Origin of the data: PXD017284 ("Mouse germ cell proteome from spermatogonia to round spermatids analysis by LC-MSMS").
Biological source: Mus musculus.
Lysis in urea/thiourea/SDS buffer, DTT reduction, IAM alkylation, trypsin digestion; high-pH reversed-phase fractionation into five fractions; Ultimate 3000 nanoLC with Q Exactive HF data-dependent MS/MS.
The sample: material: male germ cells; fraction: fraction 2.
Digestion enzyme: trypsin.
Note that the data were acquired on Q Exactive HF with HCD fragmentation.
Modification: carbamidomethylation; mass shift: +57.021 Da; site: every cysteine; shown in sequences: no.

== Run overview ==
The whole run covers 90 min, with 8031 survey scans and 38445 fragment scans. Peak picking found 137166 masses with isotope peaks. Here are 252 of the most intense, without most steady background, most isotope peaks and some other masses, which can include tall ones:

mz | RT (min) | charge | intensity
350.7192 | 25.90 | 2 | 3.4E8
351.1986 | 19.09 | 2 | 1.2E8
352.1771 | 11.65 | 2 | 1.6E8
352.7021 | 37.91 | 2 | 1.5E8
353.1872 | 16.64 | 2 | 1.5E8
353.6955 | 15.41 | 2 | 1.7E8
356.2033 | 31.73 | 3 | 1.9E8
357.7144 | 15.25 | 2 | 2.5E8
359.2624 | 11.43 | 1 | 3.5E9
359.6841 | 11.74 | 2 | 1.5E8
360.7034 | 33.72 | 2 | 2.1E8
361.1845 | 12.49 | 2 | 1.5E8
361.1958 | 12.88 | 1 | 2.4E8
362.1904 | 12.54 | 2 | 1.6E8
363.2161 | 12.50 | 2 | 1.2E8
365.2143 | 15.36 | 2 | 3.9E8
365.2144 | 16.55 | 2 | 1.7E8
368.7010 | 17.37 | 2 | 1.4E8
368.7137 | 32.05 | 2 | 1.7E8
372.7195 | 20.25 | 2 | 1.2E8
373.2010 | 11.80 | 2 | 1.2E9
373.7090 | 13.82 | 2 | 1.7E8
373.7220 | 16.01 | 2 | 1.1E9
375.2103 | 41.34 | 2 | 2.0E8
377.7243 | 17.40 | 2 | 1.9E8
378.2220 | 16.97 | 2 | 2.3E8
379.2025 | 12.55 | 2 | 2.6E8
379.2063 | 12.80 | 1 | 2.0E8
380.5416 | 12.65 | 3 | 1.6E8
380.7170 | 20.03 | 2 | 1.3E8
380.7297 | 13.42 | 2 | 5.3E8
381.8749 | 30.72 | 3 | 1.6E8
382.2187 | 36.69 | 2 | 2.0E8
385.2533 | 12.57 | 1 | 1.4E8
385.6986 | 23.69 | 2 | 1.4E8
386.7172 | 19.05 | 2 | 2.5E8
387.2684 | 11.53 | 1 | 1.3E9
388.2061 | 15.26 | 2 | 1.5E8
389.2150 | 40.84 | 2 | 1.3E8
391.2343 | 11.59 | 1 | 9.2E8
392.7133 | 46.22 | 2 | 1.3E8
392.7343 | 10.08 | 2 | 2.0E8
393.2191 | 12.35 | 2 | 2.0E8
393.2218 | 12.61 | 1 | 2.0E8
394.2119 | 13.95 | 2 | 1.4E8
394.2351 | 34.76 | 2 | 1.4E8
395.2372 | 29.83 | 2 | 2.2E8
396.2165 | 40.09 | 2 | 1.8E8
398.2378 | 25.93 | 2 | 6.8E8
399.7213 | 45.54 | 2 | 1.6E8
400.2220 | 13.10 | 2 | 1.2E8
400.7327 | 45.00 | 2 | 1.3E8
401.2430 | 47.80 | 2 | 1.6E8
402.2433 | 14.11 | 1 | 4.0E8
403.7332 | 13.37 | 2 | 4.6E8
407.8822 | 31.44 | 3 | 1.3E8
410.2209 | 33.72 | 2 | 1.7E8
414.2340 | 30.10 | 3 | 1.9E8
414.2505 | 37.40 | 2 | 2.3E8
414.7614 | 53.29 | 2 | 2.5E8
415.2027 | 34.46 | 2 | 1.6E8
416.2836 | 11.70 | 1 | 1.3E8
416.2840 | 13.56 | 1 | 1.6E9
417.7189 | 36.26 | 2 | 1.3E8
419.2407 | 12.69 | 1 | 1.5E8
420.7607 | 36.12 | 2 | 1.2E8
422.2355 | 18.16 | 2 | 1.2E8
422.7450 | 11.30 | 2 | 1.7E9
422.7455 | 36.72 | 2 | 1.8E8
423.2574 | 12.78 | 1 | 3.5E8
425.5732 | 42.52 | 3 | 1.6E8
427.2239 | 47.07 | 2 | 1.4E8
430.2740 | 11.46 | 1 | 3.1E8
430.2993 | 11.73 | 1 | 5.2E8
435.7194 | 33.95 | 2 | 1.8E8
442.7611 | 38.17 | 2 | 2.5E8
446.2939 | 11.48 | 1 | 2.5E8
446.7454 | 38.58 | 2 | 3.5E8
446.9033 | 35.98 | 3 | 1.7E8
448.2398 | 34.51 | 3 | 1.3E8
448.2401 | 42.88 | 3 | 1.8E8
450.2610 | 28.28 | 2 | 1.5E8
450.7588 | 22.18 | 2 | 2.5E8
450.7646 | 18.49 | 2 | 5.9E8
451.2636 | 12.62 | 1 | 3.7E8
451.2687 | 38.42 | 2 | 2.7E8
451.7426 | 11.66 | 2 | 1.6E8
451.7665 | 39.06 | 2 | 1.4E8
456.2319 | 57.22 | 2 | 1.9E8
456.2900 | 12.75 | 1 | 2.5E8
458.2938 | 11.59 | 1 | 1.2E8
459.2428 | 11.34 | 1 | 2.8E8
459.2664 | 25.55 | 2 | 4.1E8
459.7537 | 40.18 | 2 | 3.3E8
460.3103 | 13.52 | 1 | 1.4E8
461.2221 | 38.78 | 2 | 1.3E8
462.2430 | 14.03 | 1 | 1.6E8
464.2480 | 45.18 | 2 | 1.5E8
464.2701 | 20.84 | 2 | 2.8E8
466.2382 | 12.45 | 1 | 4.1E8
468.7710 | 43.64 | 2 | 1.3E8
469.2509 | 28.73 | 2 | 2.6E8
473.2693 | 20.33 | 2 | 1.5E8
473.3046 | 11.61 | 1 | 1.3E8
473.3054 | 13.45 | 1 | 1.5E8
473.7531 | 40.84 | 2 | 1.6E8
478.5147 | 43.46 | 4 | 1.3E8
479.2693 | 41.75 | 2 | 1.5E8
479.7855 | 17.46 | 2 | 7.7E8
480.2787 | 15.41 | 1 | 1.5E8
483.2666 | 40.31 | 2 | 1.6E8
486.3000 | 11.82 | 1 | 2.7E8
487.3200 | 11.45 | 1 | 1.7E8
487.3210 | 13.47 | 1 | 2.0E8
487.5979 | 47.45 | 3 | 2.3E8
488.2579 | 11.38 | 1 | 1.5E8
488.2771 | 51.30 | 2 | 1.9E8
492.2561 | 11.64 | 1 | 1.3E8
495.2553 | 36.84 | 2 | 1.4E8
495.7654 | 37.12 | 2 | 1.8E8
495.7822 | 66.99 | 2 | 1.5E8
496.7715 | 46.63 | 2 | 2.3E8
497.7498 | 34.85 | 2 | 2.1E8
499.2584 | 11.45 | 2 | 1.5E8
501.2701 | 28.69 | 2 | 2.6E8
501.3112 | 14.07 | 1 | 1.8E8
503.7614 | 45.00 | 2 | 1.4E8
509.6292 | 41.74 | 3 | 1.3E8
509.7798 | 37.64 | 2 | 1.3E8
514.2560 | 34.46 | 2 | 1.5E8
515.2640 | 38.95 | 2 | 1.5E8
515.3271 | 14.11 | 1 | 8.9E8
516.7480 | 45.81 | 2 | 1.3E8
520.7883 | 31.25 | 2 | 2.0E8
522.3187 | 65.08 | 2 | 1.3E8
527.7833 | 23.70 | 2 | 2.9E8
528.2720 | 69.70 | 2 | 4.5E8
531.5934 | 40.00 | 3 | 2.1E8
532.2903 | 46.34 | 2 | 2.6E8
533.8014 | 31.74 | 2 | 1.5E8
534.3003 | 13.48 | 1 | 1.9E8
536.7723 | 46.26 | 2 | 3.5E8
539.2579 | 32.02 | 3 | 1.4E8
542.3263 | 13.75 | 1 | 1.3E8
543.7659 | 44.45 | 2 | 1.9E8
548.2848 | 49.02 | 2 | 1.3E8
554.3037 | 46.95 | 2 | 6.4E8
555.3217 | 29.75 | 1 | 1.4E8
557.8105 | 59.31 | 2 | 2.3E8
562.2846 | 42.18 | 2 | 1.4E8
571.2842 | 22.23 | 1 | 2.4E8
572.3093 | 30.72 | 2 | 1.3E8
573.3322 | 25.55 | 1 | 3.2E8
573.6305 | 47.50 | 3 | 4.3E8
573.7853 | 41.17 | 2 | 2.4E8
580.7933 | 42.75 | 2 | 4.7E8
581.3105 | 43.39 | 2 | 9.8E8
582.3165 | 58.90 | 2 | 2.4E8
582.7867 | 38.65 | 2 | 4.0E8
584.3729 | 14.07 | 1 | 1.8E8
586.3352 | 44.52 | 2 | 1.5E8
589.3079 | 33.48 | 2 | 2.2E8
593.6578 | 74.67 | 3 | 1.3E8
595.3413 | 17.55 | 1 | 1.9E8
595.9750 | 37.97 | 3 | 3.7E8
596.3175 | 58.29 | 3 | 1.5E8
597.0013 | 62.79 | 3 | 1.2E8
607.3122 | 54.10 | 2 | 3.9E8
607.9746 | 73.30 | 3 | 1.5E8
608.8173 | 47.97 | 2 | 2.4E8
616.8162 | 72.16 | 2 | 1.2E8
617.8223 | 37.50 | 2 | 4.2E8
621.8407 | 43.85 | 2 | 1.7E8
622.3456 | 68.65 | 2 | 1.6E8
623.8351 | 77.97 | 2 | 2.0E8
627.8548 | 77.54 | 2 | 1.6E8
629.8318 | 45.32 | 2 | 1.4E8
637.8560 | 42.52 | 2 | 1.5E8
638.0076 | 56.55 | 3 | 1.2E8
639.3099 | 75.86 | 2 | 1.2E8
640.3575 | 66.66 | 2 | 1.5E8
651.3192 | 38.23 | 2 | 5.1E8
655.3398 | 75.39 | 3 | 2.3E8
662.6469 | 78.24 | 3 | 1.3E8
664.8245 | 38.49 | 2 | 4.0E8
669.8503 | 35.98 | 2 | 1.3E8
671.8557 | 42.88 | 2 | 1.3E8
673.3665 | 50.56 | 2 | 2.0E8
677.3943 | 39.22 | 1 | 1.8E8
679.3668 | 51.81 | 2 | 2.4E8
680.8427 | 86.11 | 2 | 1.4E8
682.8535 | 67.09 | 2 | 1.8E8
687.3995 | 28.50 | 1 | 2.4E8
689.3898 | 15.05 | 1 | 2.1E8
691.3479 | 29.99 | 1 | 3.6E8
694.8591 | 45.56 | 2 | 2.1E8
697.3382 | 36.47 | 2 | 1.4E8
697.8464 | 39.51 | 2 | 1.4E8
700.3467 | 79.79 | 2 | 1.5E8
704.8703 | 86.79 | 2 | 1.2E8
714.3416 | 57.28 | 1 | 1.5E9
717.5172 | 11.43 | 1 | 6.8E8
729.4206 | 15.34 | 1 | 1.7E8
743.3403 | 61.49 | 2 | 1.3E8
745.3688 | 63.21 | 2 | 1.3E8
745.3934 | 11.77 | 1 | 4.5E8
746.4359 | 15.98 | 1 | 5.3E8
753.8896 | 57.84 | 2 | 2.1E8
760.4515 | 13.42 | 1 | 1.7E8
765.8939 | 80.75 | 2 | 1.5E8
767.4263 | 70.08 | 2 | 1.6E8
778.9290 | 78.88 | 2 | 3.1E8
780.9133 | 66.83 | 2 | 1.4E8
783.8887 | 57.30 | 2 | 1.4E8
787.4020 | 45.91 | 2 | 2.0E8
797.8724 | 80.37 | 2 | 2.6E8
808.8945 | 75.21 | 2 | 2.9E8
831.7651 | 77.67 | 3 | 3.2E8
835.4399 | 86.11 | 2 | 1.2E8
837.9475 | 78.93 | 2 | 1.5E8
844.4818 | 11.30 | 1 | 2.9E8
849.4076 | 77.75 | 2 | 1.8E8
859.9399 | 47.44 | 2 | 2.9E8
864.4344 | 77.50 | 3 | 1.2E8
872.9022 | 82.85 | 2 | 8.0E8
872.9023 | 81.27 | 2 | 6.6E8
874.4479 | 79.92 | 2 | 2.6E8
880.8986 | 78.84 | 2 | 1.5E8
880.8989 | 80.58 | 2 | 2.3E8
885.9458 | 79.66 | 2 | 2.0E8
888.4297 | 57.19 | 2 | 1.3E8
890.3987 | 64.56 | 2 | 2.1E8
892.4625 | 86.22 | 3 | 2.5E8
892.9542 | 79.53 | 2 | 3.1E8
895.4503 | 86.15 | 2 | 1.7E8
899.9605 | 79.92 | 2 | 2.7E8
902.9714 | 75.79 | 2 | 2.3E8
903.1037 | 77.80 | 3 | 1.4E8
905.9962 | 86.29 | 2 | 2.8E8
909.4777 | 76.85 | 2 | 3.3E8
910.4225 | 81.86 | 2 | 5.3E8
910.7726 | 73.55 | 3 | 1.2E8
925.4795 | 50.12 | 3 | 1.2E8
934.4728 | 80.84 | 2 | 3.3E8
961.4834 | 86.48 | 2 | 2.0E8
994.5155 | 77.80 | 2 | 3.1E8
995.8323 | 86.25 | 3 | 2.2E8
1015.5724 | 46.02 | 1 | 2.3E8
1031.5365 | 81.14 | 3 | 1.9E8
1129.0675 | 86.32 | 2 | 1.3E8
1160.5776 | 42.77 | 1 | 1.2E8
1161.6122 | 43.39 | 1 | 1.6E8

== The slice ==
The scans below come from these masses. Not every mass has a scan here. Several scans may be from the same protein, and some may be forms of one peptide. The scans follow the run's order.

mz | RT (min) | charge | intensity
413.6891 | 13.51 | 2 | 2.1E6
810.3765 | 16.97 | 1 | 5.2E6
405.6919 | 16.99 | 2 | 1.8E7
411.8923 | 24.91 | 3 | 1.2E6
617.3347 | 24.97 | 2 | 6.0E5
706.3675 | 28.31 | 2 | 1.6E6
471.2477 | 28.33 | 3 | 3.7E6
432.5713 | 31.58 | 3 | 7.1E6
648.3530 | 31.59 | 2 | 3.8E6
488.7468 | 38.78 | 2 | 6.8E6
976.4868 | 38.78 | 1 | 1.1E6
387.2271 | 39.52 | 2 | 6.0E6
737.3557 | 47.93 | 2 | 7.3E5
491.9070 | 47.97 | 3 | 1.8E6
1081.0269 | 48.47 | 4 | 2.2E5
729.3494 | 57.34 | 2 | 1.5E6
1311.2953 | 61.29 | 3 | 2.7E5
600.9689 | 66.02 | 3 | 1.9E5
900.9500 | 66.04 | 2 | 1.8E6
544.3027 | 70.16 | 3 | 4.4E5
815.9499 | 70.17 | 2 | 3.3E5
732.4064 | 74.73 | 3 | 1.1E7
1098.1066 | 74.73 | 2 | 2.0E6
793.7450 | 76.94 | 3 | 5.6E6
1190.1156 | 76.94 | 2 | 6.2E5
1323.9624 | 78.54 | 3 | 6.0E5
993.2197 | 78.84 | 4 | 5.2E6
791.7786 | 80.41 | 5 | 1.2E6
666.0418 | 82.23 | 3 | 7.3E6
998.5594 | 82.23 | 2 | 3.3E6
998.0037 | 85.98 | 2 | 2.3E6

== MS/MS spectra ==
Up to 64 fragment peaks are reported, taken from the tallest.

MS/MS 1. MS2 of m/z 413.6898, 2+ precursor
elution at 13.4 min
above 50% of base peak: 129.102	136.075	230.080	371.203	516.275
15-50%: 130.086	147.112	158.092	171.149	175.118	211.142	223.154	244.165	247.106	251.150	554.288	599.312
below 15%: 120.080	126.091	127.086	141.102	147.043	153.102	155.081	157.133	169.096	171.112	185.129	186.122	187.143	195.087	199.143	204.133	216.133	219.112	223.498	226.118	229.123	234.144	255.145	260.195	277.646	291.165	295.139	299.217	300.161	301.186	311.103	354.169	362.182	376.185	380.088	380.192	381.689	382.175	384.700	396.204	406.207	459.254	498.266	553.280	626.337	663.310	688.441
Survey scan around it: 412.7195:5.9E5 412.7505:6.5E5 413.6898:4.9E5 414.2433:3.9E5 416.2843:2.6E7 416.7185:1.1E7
Matched peaks: y1+ at 147.112; y2+ at 234.144; y3+ at 291.165; y5+ at 459.254; y6+ at 516.275; y7+ at 663.310; b2+ at 311.103; y1-H2O+ at 129.102; y1-NH3+ at 130.086; y2-H2O+ at 216.133; y6-H2O+ at 498.266; y7-CH4SO+ at 599.312; b2-CH4SO+ at 247.106; prec-CH4SO++ at 381.689; internal GPA at 226.118; Y immonium at 136.075
Likeliest peptide: YM[+15.9949]GPAGSK
Assignment confidence: 99%
Alternative assignments: -
From: DNA mismatch repair protein Msh2 (Msh2, P43247)

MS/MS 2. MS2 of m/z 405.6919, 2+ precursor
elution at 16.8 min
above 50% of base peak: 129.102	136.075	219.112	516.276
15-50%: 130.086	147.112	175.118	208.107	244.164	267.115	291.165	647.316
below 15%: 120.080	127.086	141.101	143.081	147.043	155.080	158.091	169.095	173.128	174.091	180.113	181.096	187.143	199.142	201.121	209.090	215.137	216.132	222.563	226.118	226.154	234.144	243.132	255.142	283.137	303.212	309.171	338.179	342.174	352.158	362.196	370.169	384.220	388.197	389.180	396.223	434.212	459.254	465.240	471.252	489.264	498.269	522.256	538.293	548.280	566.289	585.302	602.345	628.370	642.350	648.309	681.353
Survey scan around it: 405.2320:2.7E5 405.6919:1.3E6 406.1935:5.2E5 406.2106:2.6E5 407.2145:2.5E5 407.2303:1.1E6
Against scan 1, this peptide measures about 16.00 Da lighter. The peaks in common include scan 1's y1+, y2+, y3+, y5+ and y6+. Shifted by that mass: scan 1's y7+ to 647.316.
Matched peaks: y1+ at 147.112; y2+ at 234.144; y3+ at 291.165; y5+ at 459.254; y6+ at 516.276; y7+ at 647.316; y1-H2O+ at 129.102; y1-NH3+ at 130.086; y2-H2O+ at 216.132; y6-H2O+ at 498.269; a2+ at 267.115; internal GPA at 226.118; internal GPAG at 283.137; Y immonium at 136.075
Likeliest peptide: YMGPAGSK
Assignment confidence: 99%
Alternative assignments: -
From: DNA mismatch repair protein Msh2 (Msh2, P43247)

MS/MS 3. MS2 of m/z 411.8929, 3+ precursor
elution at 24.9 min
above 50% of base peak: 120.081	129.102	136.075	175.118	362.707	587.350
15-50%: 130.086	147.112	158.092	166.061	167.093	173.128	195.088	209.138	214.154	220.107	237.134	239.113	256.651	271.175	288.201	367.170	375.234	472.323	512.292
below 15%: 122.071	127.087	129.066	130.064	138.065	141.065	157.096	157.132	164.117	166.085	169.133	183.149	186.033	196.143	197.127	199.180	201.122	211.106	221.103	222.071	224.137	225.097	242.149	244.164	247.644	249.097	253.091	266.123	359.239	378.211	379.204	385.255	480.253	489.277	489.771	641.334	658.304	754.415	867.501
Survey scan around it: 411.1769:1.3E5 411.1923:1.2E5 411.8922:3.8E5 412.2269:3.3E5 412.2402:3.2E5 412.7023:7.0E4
Matched peaks: y1+ at 175.118; y2+ at 288.201; y3+ at 375.234; y4+ at 512.292; y4++ at 256.651; y5+ at 641.334; y6+ at 754.415; y7+ at 867.501; y9+++ at 378.211; b2+ at 239.113; b3+ at 367.170; b4+ at 480.253; y1-NH3+ at 158.092; y2-NH3+ at 271.175; y4-H2O++ at 247.644; y8-H2O++ at 489.277; y8-NH3++ at 489.771; b2-H2O+ at 221.103
Likeliest peptide: THQLLEHSLR
Assignment confidence: 99%
Alternative assignments: -
From: Sterol regulatory element-binding protein 2 (Srebf2, Q3U1N2)

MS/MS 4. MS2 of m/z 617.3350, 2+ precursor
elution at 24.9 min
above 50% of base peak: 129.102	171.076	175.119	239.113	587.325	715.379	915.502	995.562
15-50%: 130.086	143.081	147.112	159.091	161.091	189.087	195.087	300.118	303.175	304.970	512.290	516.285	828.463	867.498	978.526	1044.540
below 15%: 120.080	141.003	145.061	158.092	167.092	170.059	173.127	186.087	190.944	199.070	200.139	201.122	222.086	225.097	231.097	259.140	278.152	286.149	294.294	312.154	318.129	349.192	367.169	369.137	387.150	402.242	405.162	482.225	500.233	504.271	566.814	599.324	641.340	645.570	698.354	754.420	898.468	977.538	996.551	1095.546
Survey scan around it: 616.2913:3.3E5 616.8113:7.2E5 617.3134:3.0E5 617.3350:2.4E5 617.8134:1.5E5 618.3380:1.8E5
Same neutral mass as scan 3, at another charge and at about the same time. The peaks in common include that scan's b2+, b3+, y1+, y4+, y5+, y6+ and y7+.
Matched peaks: y1+ at 175.119; y4+ at 512.290; y5+ at 641.340; y6+ at 754.420; y7+ at 867.498; y8+ at 995.562; y9++ at 566.814; b2+ at 239.113; b3+ at 367.169; y1-NH3+ at 158.092; y8-H2O+ at 977.538; y8-NH3+ at 978.526
Likeliest peptide: THQLLEHSLR
Assignment confidence: 99%
Alternative assignments: -
From: Sterol regulatory element-binding protein 2 (Srebf2, Q3U1N2)

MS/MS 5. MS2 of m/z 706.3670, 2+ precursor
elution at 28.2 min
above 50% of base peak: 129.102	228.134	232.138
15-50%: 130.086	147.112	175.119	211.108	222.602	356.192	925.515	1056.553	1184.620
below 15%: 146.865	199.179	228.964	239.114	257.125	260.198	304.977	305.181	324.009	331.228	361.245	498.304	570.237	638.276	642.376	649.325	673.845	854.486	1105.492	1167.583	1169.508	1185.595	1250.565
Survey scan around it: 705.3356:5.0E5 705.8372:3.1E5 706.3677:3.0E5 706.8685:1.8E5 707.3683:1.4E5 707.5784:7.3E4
Matched peaks: y1+ at 147.112; y2+ at 260.198; y3+ at 361.245; y4+ at 498.304; y7+ at 854.486; y8+ at 925.515; y9+ at 1056.553; y10+ at 1184.620; b2+ at 228.134; b3+ at 356.192; y1-H2O+ at 129.102; y1-NH3+ at 130.086; y10-NH3+ at 1167.583; b2-NH3+ at 211.108; internal HT at 239.114; internal QQ at 257.125
Likeliest peptide: VQQMAEQVHTLK
Assignment confidence: 99%
Alternative assignments: -
From: Golgin subfamily A member 2 (Golga2, Q921M4)

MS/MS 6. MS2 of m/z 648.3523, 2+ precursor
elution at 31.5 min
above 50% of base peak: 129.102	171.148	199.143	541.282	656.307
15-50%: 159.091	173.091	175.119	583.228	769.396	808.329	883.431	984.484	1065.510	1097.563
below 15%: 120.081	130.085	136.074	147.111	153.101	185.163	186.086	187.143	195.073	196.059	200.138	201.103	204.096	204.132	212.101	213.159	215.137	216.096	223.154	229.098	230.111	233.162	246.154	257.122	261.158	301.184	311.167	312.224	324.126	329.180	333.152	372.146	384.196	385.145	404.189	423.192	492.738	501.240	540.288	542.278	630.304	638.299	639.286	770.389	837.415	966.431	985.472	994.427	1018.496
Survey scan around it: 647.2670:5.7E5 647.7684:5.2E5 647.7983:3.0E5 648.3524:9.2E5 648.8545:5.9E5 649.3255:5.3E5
Matched peaks: y1+ at 175.119; y2+ at 246.154; y5+ at 541.282; y6+ at 656.307; y7+ at 769.396; y8+ at 883.431; y9+ at 984.484; y9++ at 492.738; y10+ at 1097.563; b2+ at 199.143; b3+ at 312.224; y6-H2O+ at 638.299; y6-NH3+ at 639.286; y10-H2O++ at 540.288; a2+ at 171.148; internal TA at 173.091; internal VI-CO at 185.163; internal IT-CO at 187.143; internal VI at 213.159; internal IT at 215.137; internal TN at 216.096; internal ITN-H2O at 311.167; internal ITN at 329.180
Likeliest peptide: VVITNLN[+0.9840]GHTAR
Assignment confidence: 99%
Alternative assignments: -
From: Elongator complex protein 2 (Elp2, Q91WG4)

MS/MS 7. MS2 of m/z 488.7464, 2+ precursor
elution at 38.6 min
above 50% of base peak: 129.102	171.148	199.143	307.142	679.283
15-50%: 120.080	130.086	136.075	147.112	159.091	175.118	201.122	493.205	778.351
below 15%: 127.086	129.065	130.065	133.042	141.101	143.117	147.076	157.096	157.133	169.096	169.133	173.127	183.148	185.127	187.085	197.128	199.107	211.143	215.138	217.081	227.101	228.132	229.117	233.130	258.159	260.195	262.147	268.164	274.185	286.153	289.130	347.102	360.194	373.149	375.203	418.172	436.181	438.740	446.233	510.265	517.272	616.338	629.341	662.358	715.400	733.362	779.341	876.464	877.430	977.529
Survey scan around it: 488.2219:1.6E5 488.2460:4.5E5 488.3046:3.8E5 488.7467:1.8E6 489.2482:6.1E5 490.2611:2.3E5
Matched peaks: y1+ at 147.112; y2+ at 307.142; y3+ at 436.181; y4+ at 493.205; y5+ at 679.283; y6+ at 778.351; b2+ at 199.143; y1-H2O+ at 129.102; y1-NH3+ at 130.086; y2-H2O+ at 289.130; y3-H2O+ at 418.172; a2+ at 171.148; internal VW-CO at 258.159; internal VW at 286.153; internal GEC at 347.102; internal WGE at 373.149; C(cam) immonium at 133.042; W immonium at 159.091
Likeliest peptide: VVVWGECK
Assignment confidence: 99%
Alternative assignments: -
From: Elongator complex protein 2 (Elp2, Q91WG4)

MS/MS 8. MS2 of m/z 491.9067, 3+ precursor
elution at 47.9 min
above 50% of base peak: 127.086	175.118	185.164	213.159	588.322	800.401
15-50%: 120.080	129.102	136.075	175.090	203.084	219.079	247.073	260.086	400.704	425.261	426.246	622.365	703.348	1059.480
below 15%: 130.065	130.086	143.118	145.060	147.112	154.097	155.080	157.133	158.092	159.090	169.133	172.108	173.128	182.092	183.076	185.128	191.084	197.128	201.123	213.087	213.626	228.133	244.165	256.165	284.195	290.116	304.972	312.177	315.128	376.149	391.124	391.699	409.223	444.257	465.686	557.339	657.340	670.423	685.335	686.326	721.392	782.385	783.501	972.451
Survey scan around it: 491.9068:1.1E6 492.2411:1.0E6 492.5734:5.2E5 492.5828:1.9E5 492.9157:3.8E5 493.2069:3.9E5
Matched peaks: y1+ at 175.118; y2+ at 312.177; y3+ at 425.261; y4+ at 588.322; y5+ at 703.348; y6+ at 800.401; y6++ at 400.704; y8+ at 972.451; y9+ at 1059.480; b2+ at 213.159; b3+ at 284.195; y1-NH3+ at 158.092; y5-NH3+ at 686.326; a2+ at 185.164; internal SG at 145.060; internal LA-CO at 157.133; internal AM-CO at 175.090; internal LA at 185.128; internal MS-CO at 191.084; internal AM at 203.084; internal DP at 213.087; internal MS at 219.079; internal SGD at 260.086; internal AMS at 290.116; internal PN[+0.9840]Y at 376.149; internal MSGD at 391.124; Y immonium at 136.075
Likeliest peptide: VLAMSGDPN[+0.9840]YLHR
Assignment confidence: 99%
Alternative assignments: -
From: Serine/threonine-protein phosphatase 2A 65 kDa regulatory subunit A alpha isoform (Ppp2r1a, Q76MZ3)

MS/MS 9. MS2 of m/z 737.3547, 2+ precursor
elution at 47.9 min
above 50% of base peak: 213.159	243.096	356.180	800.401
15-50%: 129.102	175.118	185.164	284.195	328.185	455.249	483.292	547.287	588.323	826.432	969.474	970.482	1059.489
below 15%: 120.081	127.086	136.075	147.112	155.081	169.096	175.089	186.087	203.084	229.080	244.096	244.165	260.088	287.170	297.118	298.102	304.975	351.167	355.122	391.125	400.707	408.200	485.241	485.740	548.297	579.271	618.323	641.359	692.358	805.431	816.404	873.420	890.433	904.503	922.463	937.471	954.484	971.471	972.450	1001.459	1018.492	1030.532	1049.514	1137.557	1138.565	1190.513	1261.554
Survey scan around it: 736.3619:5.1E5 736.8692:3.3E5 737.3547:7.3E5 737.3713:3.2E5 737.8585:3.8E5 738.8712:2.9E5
Same neutral mass as scan 8, in a different charge state and at about the same time. Shared peaks include that scan's b2+, b3+, y1+, y4+, y6+, y6++, y8+ and y9+.
Matched peaks: y1+ at 175.118; y4+ at 588.323; y6+ at 800.401; y6++ at 400.707; y8+ at 972.450; y9+ at 1059.489; y10+ at 1190.513; y11+ at 1261.554; b2+ at 213.159; b3+ at 284.195; a2+ at 185.164; internal SGD at 260.088; internal MSGD at 391.125; Y immonium at 136.075
Likeliest peptide: VLAMSGDPN[+0.9840]YLHR
Assignment confidence: 99%
Alternative assignments: -
From: Serine/threonine-protein phosphatase 2A 65 kDa regulatory subunit A alpha isoform (Ppp2r1a, Q76MZ3)

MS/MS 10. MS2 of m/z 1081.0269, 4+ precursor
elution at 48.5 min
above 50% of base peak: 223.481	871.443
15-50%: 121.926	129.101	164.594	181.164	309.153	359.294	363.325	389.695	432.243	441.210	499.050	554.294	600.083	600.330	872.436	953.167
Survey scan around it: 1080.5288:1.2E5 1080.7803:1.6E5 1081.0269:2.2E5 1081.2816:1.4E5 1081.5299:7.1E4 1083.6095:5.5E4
Matched peaks: none made
Likeliest peptide: no reliable match

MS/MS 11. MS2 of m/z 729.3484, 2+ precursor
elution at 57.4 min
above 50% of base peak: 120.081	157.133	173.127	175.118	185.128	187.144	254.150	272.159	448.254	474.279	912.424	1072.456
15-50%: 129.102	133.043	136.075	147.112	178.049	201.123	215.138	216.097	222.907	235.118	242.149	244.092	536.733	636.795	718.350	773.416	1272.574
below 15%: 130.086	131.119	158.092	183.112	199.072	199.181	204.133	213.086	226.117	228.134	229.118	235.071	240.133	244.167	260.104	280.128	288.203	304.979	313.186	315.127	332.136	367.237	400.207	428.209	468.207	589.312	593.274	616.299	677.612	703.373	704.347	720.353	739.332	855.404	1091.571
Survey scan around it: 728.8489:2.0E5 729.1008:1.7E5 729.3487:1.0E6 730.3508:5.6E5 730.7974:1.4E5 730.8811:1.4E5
Matched peaks: y1+ at 175.118; y2+ at 288.203; y3+ at 474.279; y4+ at 589.312; y5+ at 718.350; y6+ at 855.404; y6++ at 428.209; y7+ at 912.424; y8+ at 1072.456; y8++ at 536.733; y9++ at 593.274; y10+ at 1272.574; y10++ at 636.795; b2+ at 185.128; b3+ at 272.159; y1-NH3+ at 158.092; b3-H2O+ at 254.150; b4-H2O+ at 367.237; a2+ at 157.133; a3+ at 244.167; internal LS-CO at 173.127; internal LS-H2O at 183.112; internal LS at 201.123; C(cam) immonium at 133.043
Likeliest peptide: ALSLCGHEDWIR via the M+1 peak
Assignment confidence: 99%
Alternative assignments: -
From: Elongator complex protein 2 (Elp2, Q91WG4)

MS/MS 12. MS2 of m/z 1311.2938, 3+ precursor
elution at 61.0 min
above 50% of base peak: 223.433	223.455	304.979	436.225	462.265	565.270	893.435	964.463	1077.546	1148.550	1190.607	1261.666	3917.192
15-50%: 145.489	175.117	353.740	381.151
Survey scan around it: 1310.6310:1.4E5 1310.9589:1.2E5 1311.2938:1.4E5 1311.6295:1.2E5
Matched peaks: y1+ at 175.117; y4+ at 462.265; y9+ at 893.435; y10+ at 964.463; y11+ at 1077.546; y13+ at 1261.666; b4+ at 436.225; b5+ at 565.270; b11+ at 1148.550; internal GHEG at 381.151
Likeliest peptide: LQGHEGPVCAVHAIYQSGPSEGEQHALIASAASDSTVR via the M+2 peak
Assignment confidence: 60%
Alternative assignments: something unlisted (40%)
From: Elongator complex protein 2 (Elp2, Q91WG4), if the peptide is right

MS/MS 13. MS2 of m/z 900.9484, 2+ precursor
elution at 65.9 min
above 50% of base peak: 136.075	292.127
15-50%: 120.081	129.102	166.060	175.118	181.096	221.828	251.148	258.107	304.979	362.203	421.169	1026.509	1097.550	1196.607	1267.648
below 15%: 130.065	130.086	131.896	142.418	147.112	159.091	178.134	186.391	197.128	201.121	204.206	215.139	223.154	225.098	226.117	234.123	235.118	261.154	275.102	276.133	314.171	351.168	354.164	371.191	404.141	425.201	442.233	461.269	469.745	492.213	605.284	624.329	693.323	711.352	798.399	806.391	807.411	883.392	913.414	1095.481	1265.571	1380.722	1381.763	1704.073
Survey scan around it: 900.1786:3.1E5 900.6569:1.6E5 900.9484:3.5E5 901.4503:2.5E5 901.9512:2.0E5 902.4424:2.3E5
Matched peaks: y1+ at 147.112; y2+ at 261.154; y3+ at 362.203; y4+ at 461.269; y5+ at 624.329; y6+ at 711.352; y7+ at 798.399; y8+ at 913.414; y9+ at 1026.509; y10+ at 1097.550; y11+ at 1196.607; y12+ at 1267.648; y13+ at 1380.722; b2+ at 292.127; b3+ at 421.169; b5+ at 605.284; y1-H2O+ at 129.102; y1-NH3+ at 130.086; b2-NH3+ at 275.102; b3-NH3+ at 404.141; internal VT at 201.121; internal QE at 258.107; internal ELA at 314.171; internal QEL at 371.191; Y immonium at 136.075
Likeliest peptide: YQELAVALDSSYVTNK
Assignment confidence: 99%
Alternative assignments: -
From: Golgin subfamily A member 2 (Golga2, Q921M4)

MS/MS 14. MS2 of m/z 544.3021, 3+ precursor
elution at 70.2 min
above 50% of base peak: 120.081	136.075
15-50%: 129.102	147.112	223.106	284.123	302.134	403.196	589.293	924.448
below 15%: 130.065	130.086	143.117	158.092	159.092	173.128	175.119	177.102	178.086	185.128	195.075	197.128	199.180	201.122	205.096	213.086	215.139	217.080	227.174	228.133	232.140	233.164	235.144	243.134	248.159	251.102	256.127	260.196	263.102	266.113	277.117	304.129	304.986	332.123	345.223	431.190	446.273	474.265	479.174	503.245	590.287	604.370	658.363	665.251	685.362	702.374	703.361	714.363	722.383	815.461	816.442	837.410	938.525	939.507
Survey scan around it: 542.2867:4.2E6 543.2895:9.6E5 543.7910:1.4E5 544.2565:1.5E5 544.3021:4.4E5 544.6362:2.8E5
Matched peaks: y1+ at 175.119; y2+ at 232.140; y3+ at 345.223; y4+ at 474.265; y5+ at 589.293; y6+ at 702.374; y7+ at 815.461; b5+ at 503.245; b7+ at 703.361; b8+ at 816.442; y1-NH3+ at 158.092
Likeliest peptide: SATKDSLIIIDELGR
Assignment confidence: 99%
Alternative assignments: -
From: DNA mismatch repair protein Msh2 (Msh2, P43247)

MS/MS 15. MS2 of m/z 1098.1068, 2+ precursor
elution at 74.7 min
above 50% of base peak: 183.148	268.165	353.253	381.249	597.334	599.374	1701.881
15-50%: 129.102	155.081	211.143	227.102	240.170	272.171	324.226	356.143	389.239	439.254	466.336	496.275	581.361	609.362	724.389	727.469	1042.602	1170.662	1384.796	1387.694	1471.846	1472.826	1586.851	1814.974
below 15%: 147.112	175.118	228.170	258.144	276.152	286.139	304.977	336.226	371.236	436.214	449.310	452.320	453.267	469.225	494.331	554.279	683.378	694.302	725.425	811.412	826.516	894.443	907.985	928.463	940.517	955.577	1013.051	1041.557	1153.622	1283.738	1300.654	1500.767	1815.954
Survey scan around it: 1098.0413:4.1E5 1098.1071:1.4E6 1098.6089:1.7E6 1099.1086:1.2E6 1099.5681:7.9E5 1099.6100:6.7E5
Matched peaks: y1+ at 147.112; y2+ at 276.152; y3+ at 389.239; y5+ at 599.374; y6+ at 727.469; y8+ at 955.577; y9+ at 1042.602; y10+ at 1170.662; y11+ at 1283.738; y12+ at 1384.796; y13+ at 1471.846; y14+ at 1586.851; y15+ at 1701.881; y16+ at 1814.974; y16++ at 907.985; y18++ at 1013.051; y19++ at 1041.557; b3+ at 268.165; b4+ at 381.249; b5+ at 494.331; b6+ at 609.362; b7+ at 724.389; b8+ at 811.412; b11+ at 1153.622; y1-H2O+ at 129.102; y2-H2O+ at 258.144; y5-H2O+ at 581.361; b9-H2O+ at 894.443; a3+ at 240.170; a4+ at 353.253; a5+ at 466.336; internal GP at 155.081; internal PI-CO at 183.148; internal PI at 211.143; internal VK at 228.170; internal PIL at 324.226; internal PILD at 439.254; internal KPIL at 452.320; internal PILE at 453.267; internal PILDN[+0.9840] at 554.279
Likeliest peptide: IGPILDN[+0.9840]STLQSEVKPILEK
Assignment confidence: 99%
Alternative assignments: -
From: Serine/threonine-protein phosphatase 2A 65 kDa regulatory subunit A alpha isoform (Ppp2r1a, Q76MZ3)

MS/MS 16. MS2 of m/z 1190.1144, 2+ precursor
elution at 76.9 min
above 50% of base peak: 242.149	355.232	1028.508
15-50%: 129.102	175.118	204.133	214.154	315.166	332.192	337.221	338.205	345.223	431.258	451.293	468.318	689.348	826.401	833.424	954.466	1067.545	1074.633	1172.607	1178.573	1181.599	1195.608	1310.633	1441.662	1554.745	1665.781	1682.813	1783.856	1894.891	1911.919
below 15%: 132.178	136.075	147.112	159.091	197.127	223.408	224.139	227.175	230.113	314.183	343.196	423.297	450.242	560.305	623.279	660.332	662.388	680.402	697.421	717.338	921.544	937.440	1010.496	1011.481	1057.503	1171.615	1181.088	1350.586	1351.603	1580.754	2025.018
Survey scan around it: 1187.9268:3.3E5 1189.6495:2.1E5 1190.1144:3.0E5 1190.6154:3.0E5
Matched peaks: y1+ at 147.112; y2+ at 204.133; y3+ at 332.192; y4+ at 431.258; y5+ at 560.305; y6+ at 689.348; y7+ at 826.401; y8+ at 954.466; y9+ at 1067.545; y10+ at 1195.608; y11+ at 1310.633; y12+ at 1441.662; y13+ at 1554.745; y14+ at 1682.813; y15+ at 1783.856; y16+ at 1911.919; y17+ at 2025.018; b2+ at 242.149; b3+ at 355.232; b4+ at 468.318; b6+ at 697.421; y1-H2O+ at 129.102; y3-H2O+ at 314.183; y3-NH3+ at 315.166; y8-NH3+ at 937.440; y10-NH3+ at 1178.573; y14-NH3+ at 1665.781; y16-NH3+ at 1894.891; b2-H2O+ at 224.139; b3-H2O+ at 337.221; b3-NH3+ at 338.205; b4-NH3+ at 451.293; b6-NH3+ at 680.402; b8-NH3+ at 921.544; a2+ at 214.154; prec-NH3++ at 1181.599; internal LL at 227.175; internal QT at 230.113; internal LQT at 343.196
Likeliest peptide: QLLLQTQLMDQLQHEEVQGK
Assignment confidence: 99%
Alternative assignments: -
From: Golgin subfamily A member 2 (Golga2, Q921M4)

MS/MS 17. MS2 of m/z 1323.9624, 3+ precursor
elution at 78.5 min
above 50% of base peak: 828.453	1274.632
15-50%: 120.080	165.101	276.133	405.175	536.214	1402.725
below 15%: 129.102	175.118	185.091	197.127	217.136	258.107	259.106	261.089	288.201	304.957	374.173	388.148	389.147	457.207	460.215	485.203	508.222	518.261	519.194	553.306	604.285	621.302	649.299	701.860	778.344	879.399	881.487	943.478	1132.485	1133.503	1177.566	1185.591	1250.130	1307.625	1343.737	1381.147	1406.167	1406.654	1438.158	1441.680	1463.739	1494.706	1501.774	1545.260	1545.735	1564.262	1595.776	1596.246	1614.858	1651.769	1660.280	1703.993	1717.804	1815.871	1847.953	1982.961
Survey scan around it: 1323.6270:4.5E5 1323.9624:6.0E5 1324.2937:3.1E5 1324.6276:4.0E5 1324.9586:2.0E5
Matched peaks: y1+ at 175.118; y2+ at 288.201; y7+ at 828.453; y8+ at 943.478; y10+ at 1177.566; y11+ at 1274.632; y12+ at 1402.725; y12++ at 701.860; y13+ at 1501.774; y14+ at 1614.858; y15++ at 881.487; y20++ at 1185.591; y24++ at 1438.158; y25++ at 1494.706; y26++ at 1545.260; y27++ at 1595.776; y28++ at 1660.280; b2+ at 276.133; b3+ at 405.175; b4+ at 536.214; b5+ at 649.299; b6+ at 778.344; b7+ at 879.399; y24-CH4SO++ at 1406.167; y28-NH3++ at 1651.769; b2-NH3+ at 259.106; b3-NH3+ at 388.148; b4-NH3+ at 519.194; a4+ at 508.222; a5+ at 621.302; internal PS at 185.091; internal QE at 258.107; internal EM at 261.089; internal EMI at 374.173; internal QEM at 389.147; F immonium at 120.080
Likeliest peptide: FQEMIETTLDM[+15.9949]DQVENHEFLVKPSFDPNLSELR via the M+2 peak
Assignment confidence: 90%
Alternative assignments: FQEMIETTLDM[+15.9949]DQ[+0.9840]VENHEFLVKPSFDPNLSELR via the M+1 peak (5%)
From: DNA mismatch repair protein Msh2 (Msh2, P43247)

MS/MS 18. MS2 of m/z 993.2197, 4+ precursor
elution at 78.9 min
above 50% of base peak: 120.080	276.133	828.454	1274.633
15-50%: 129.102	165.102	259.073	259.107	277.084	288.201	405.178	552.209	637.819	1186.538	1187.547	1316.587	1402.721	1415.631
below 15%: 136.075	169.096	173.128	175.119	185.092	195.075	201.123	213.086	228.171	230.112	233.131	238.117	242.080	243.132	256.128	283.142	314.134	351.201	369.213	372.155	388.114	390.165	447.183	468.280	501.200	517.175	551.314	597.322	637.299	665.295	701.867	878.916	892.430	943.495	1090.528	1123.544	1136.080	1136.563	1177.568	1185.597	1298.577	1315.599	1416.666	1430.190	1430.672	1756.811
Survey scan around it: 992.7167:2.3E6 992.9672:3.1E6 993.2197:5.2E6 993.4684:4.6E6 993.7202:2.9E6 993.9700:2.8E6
Matched peaks: y1+ at 175.119; y2+ at 288.201; y7+ at 828.454; y8+ at 943.495; y10+ at 1177.568; y11+ at 1274.633; y11++ at 637.819; y12+ at 1402.721; y12++ at 701.867; y19++ at 1136.080; y20++ at 1185.597; y24++ at 1430.190; b2+ at 276.133; b3+ at 405.178; b4+ at 552.209; b5+ at 665.295; b2-NH3+ at 259.107; b24-H2O++ at 1430.672; a5+ at 637.299; internal LS-CO at 173.128; internal PS at 185.092; internal LS at 201.123; internal DP at 213.086; internal VK at 228.171; internal IE at 243.132; internal EM[+15.9949]-H2O at 259.073; internal EM[+15.9949] at 277.084; internal EM[+15.9949]I-H2O at 372.155; internal EM[+15.9949]I at 390.165; internal PSFD at 447.183; F immonium at 120.080
Likeliest peptide: FQEM[+15.9949]IETTLDMDQVENHEFLVKPSFDPNLSELR via the M+2 peak
Assignment confidence: 85%
Alternative assignments: something unlisted (15%)
From: DNA mismatch repair protein Msh2 (Msh2, P43247)

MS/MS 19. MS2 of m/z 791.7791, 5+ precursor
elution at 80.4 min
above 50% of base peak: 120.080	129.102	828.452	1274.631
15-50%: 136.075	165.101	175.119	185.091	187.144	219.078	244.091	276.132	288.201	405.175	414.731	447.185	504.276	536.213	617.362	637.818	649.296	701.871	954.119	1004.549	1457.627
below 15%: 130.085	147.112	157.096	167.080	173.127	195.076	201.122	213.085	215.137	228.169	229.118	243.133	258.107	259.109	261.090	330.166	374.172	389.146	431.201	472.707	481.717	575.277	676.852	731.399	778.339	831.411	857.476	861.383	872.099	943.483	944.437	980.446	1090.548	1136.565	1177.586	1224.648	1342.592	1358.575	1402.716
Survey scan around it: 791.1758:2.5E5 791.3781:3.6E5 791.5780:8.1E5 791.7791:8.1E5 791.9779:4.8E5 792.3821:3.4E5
Matched peaks: y1+ at 175.119; y2+ at 288.201; y4+ at 504.276; y5+ at 617.362; y6+ at 731.399; y7+ at 828.452; y7++ at 414.731; y8+ at 943.483; y9+ at 1090.548; y10+ at 1177.586; y11+ at 1274.631; y11++ at 637.818; y12+ at 1402.716; y12++ at 701.871; b2+ at 276.132; b3+ at 405.175; b4+ at 536.213; b5+ at 649.296; b6+ at 778.339; b8+ at 980.446; b2-NH3+ at 259.109; b7-H2O+ at 861.383; internal PS-CO at 157.096; internal PS-H2O at 167.080; internal LS-CO at 173.127; internal PS at 185.091; internal TL-CO at 187.144; internal LS at 201.122; internal DP at 213.085; internal TL at 215.137; internal VK at 228.169; internal LD at 229.118; internal IE at 243.133; internal DQ at 244.091; internal QE at 258.107; internal EM at 261.090; internal TLD at 330.166; internal EMI at 374.172; internal QEM at 389.146; internal PSFD at 447.185; F immonium at 120.080
Likeliest peptide: FQEMIETTLDMDQVENHEFLVKPSFDPNLSELR via the M+3 peak
Assignment confidence: 85%
Alternative assignments: FQEMIETTLDMDQVEN[+0.9840]HEFLVKPSFDPNLSELR via the M+2 peak (10%)
From: DNA mismatch repair protein Msh2 (Msh2, P43247)

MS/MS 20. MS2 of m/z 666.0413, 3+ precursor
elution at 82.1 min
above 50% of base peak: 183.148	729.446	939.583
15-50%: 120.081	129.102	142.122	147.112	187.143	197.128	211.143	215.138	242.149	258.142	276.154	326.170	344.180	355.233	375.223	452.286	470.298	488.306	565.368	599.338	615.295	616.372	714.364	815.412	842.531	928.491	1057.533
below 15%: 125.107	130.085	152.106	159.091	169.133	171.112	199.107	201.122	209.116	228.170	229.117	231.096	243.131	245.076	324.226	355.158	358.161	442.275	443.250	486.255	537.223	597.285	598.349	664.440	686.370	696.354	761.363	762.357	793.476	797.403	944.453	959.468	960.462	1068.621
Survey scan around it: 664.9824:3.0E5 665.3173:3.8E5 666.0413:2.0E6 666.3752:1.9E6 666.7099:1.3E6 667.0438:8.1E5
Matched peaks: y1+ at 147.112; y2+ at 276.154; y3+ at 375.223; y4+ at 488.306; y6+ at 729.446; y7+ at 842.531; y8+ at 939.583; y8++ at 470.298; y9+ at 1068.621; b2+ at 215.138; b3+ at 344.180; b4+ at 443.250; b6+ at 686.370; b7+ at 815.412; b8+ at 928.491; b9+ at 1057.533; y1-H2O+ at 129.102; y1-NH3+ at 130.085; y2-H2O+ at 258.142; y5-H2O+ at 598.349; y5-NH3+ at 599.338; b2-H2O+ at 197.128; b3-H2O+ at 326.170; b7-H2O+ at 797.403; a2+ at 187.143; internal PL-CO at 183.148; internal EV-CO at 201.122; internal PL at 211.143; internal VK at 228.170; internal EV at 229.117; internal TE at 231.096; internal LQ at 242.149; internal EL at 243.131; internal DE at 245.076; internal PLL at 324.226; internal LLQ at 355.233; internal DEL at 358.161; internal PLLQ at 452.286; internal KDEL at 486.255; internal PLLQL at 565.368; internal PLLQLV at 664.440
Likeliest peptide: LTEVKDELEPLLQLVEK
Assignment confidence: 99%
Alternative assignments: -
From: Something about silencing protein 10 (Utp3, Q9JI13)

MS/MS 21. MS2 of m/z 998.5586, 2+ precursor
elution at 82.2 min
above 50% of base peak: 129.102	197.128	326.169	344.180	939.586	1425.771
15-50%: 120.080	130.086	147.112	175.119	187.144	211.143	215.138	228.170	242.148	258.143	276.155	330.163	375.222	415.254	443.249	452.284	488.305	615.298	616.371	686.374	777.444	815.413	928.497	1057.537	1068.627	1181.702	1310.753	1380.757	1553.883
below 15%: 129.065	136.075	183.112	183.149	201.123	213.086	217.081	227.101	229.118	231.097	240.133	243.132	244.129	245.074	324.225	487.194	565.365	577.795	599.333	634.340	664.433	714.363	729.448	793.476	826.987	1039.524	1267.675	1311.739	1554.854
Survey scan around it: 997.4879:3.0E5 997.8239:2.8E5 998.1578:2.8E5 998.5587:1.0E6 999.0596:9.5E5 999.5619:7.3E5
Same neutral mass as scan 20, at another charge and at about the same time. Shared peaks include that scan's b9+, y1+, y2+, y3+, y4+, y6+, y8+ and y9+.
Matched peaks: y1+ at 147.112; y2+ at 276.155; y3+ at 375.222; y4+ at 488.305; y5+ at 616.371; y6+ at 729.448; y8+ at 939.586; y9+ at 1068.627; y10+ at 1181.702; y11+ at 1310.753; y12+ at 1425.771; y13+ at 1553.883; y13++ at 777.444; b2+ at 215.138; b3+ at 344.180; b4+ at 443.249; b6+ at 686.374; b7+ at 815.413; b8+ at 928.497; b9+ at 1057.537; b10++ at 577.795; b11+ at 1267.675; b11++ at 634.340; b12+ at 1380.757; y1-H2O+ at 129.102; y1-NH3+ at 130.086; y2-H2O+ at 258.143; y5-NH3+ at 599.333; b2-H2O+ at 197.128; b3-H2O+ at 326.169; b9-H2O+ at 1039.524; a2+ at 187.144; a4+ at 415.254; internal PL-CO at 183.149; internal EV-CO at 201.123; internal PL at 211.143; internal TE-H2O at 213.086; internal DE-CO at 217.081; internal EP at 227.101; internal VK at 228.170; internal EV at 229.118; internal TE at 231.097; internal LQ at 242.148; internal EL at 243.132; internal KD at 244.129; internal DE at 245.074; internal PLL at 324.225; internal TEV at 330.163; internal PLLQ at 452.284; internal PLLQL at 565.365; internal PLLQLV at 664.433
Likeliest peptide: LTEVKDELEPLLQLVEK
Assignment confidence: 99%
Alternative assignments: -
From: Something about silencing protein 10 (Utp3, Q9JI13)

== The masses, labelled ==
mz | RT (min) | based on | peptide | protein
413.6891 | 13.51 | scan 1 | YM[+15.9949]GPAGSK | Msh2
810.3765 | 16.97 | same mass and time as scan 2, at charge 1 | YMGPAGSK | Msh2
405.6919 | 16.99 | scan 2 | YMGPAGSK | Msh2
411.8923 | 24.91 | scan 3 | THQLLEHSLR | Srebf2
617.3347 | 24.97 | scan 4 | THQLLEHSLR | Srebf2
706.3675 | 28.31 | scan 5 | VQQMAEQVHTLK | Golga2
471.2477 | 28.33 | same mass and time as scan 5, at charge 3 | VQQMAEQVHTLK | Golga2
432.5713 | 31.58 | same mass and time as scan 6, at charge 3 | VVITNLN[+0.9840]GHTAR | Elp2
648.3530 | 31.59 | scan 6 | VVITNLN[+0.9840]GHTAR | Elp2
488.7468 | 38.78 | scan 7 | VVVWGECK | Elp2
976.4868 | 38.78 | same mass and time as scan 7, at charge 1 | VVVWGECK | Elp2
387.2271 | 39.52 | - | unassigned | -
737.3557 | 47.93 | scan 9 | VLAMSGDPN[+0.9840]YLHR | Ppp2r1a
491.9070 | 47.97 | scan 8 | VLAMSGDPN[+0.9840]YLHR | Ppp2r1a
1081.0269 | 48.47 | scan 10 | unassigned | -
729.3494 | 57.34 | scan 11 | ALSLCGHEDWIR via the M+1 peak | Elp2
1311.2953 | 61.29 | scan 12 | LQGHEGPVCAVHAIYQSGPSEGEQHALIASAASDSTVR via the M+2 peak (uncertain) | Elp2, if the peptide is right
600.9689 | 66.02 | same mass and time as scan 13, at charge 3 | YQELAVALDSSYVTNK | Golga2
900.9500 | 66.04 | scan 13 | YQELAVALDSSYVTNK | Golga2
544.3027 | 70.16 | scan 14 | SATKDSLIIIDELGR | Msh2
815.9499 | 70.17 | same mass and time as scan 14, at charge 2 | SATKDSLIIIDELGR | Msh2
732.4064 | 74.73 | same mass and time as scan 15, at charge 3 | IGPILDN[+0.9840]STLQSEVKPILEK | Ppp2r1a
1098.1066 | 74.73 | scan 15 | IGPILDN[+0.9840]STLQSEVKPILEK | Ppp2r1a
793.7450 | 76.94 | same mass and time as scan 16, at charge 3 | QLLLQTQLMDQLQHEEVQGK | Golga2
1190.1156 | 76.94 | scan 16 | QLLLQTQLMDQLQHEEVQGK | Golga2
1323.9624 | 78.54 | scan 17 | FQEMIETTLDM[+15.9949]DQVENHEFLVKPSFDPNLSELR via the M+2 peak | Msh2
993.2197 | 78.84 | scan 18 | FQEM[+15.9949]IETTLDMDQVENHEFLVKPSFDPNLSELR via the M+2 peak | Msh2
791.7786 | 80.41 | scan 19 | FQEMIETTLDMDQVENHEFLVKPSFDPNLSELR via the M+3 peak | Msh2
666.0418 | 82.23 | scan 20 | LTEVKDELEPLLQLVEK | Utp3
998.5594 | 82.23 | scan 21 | LTEVKDELEPLLQLVEK | Utp3
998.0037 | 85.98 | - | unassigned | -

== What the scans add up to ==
- Scans 1, 2, 14, 17, 18 and 19: 3 peptides of DNA mismatch repair protein Msh2 (Msh2, P43247). These scans cover residues 66-73, 450-482 and 738-752 of its 935 residues.
- Scans 5, 13 and 16: 3 peptides of Golgin subfamily A member 2 (Golga2, Q921M4). These scans cover residues 159-174, 411-422 and 646-665 of its 999 residues.
- Scans 6, 7 and 11: 3 peptides of Elongator complex protein 2 (Elp2, Q91WG4). These scans cover residues 49-60, 200-211 and 693-700 of its 831 residues. Scan 12 may belong here too.
- Scans 8, 9 and 15: 2 peptides of Serine/threonine-protein phosphatase 2A 65 kDa regulatory subunit A alpha isoform (Ppp2r1a, Q76MZ3). These scans cover residues 486-498 and 547-566 of its 589 residues.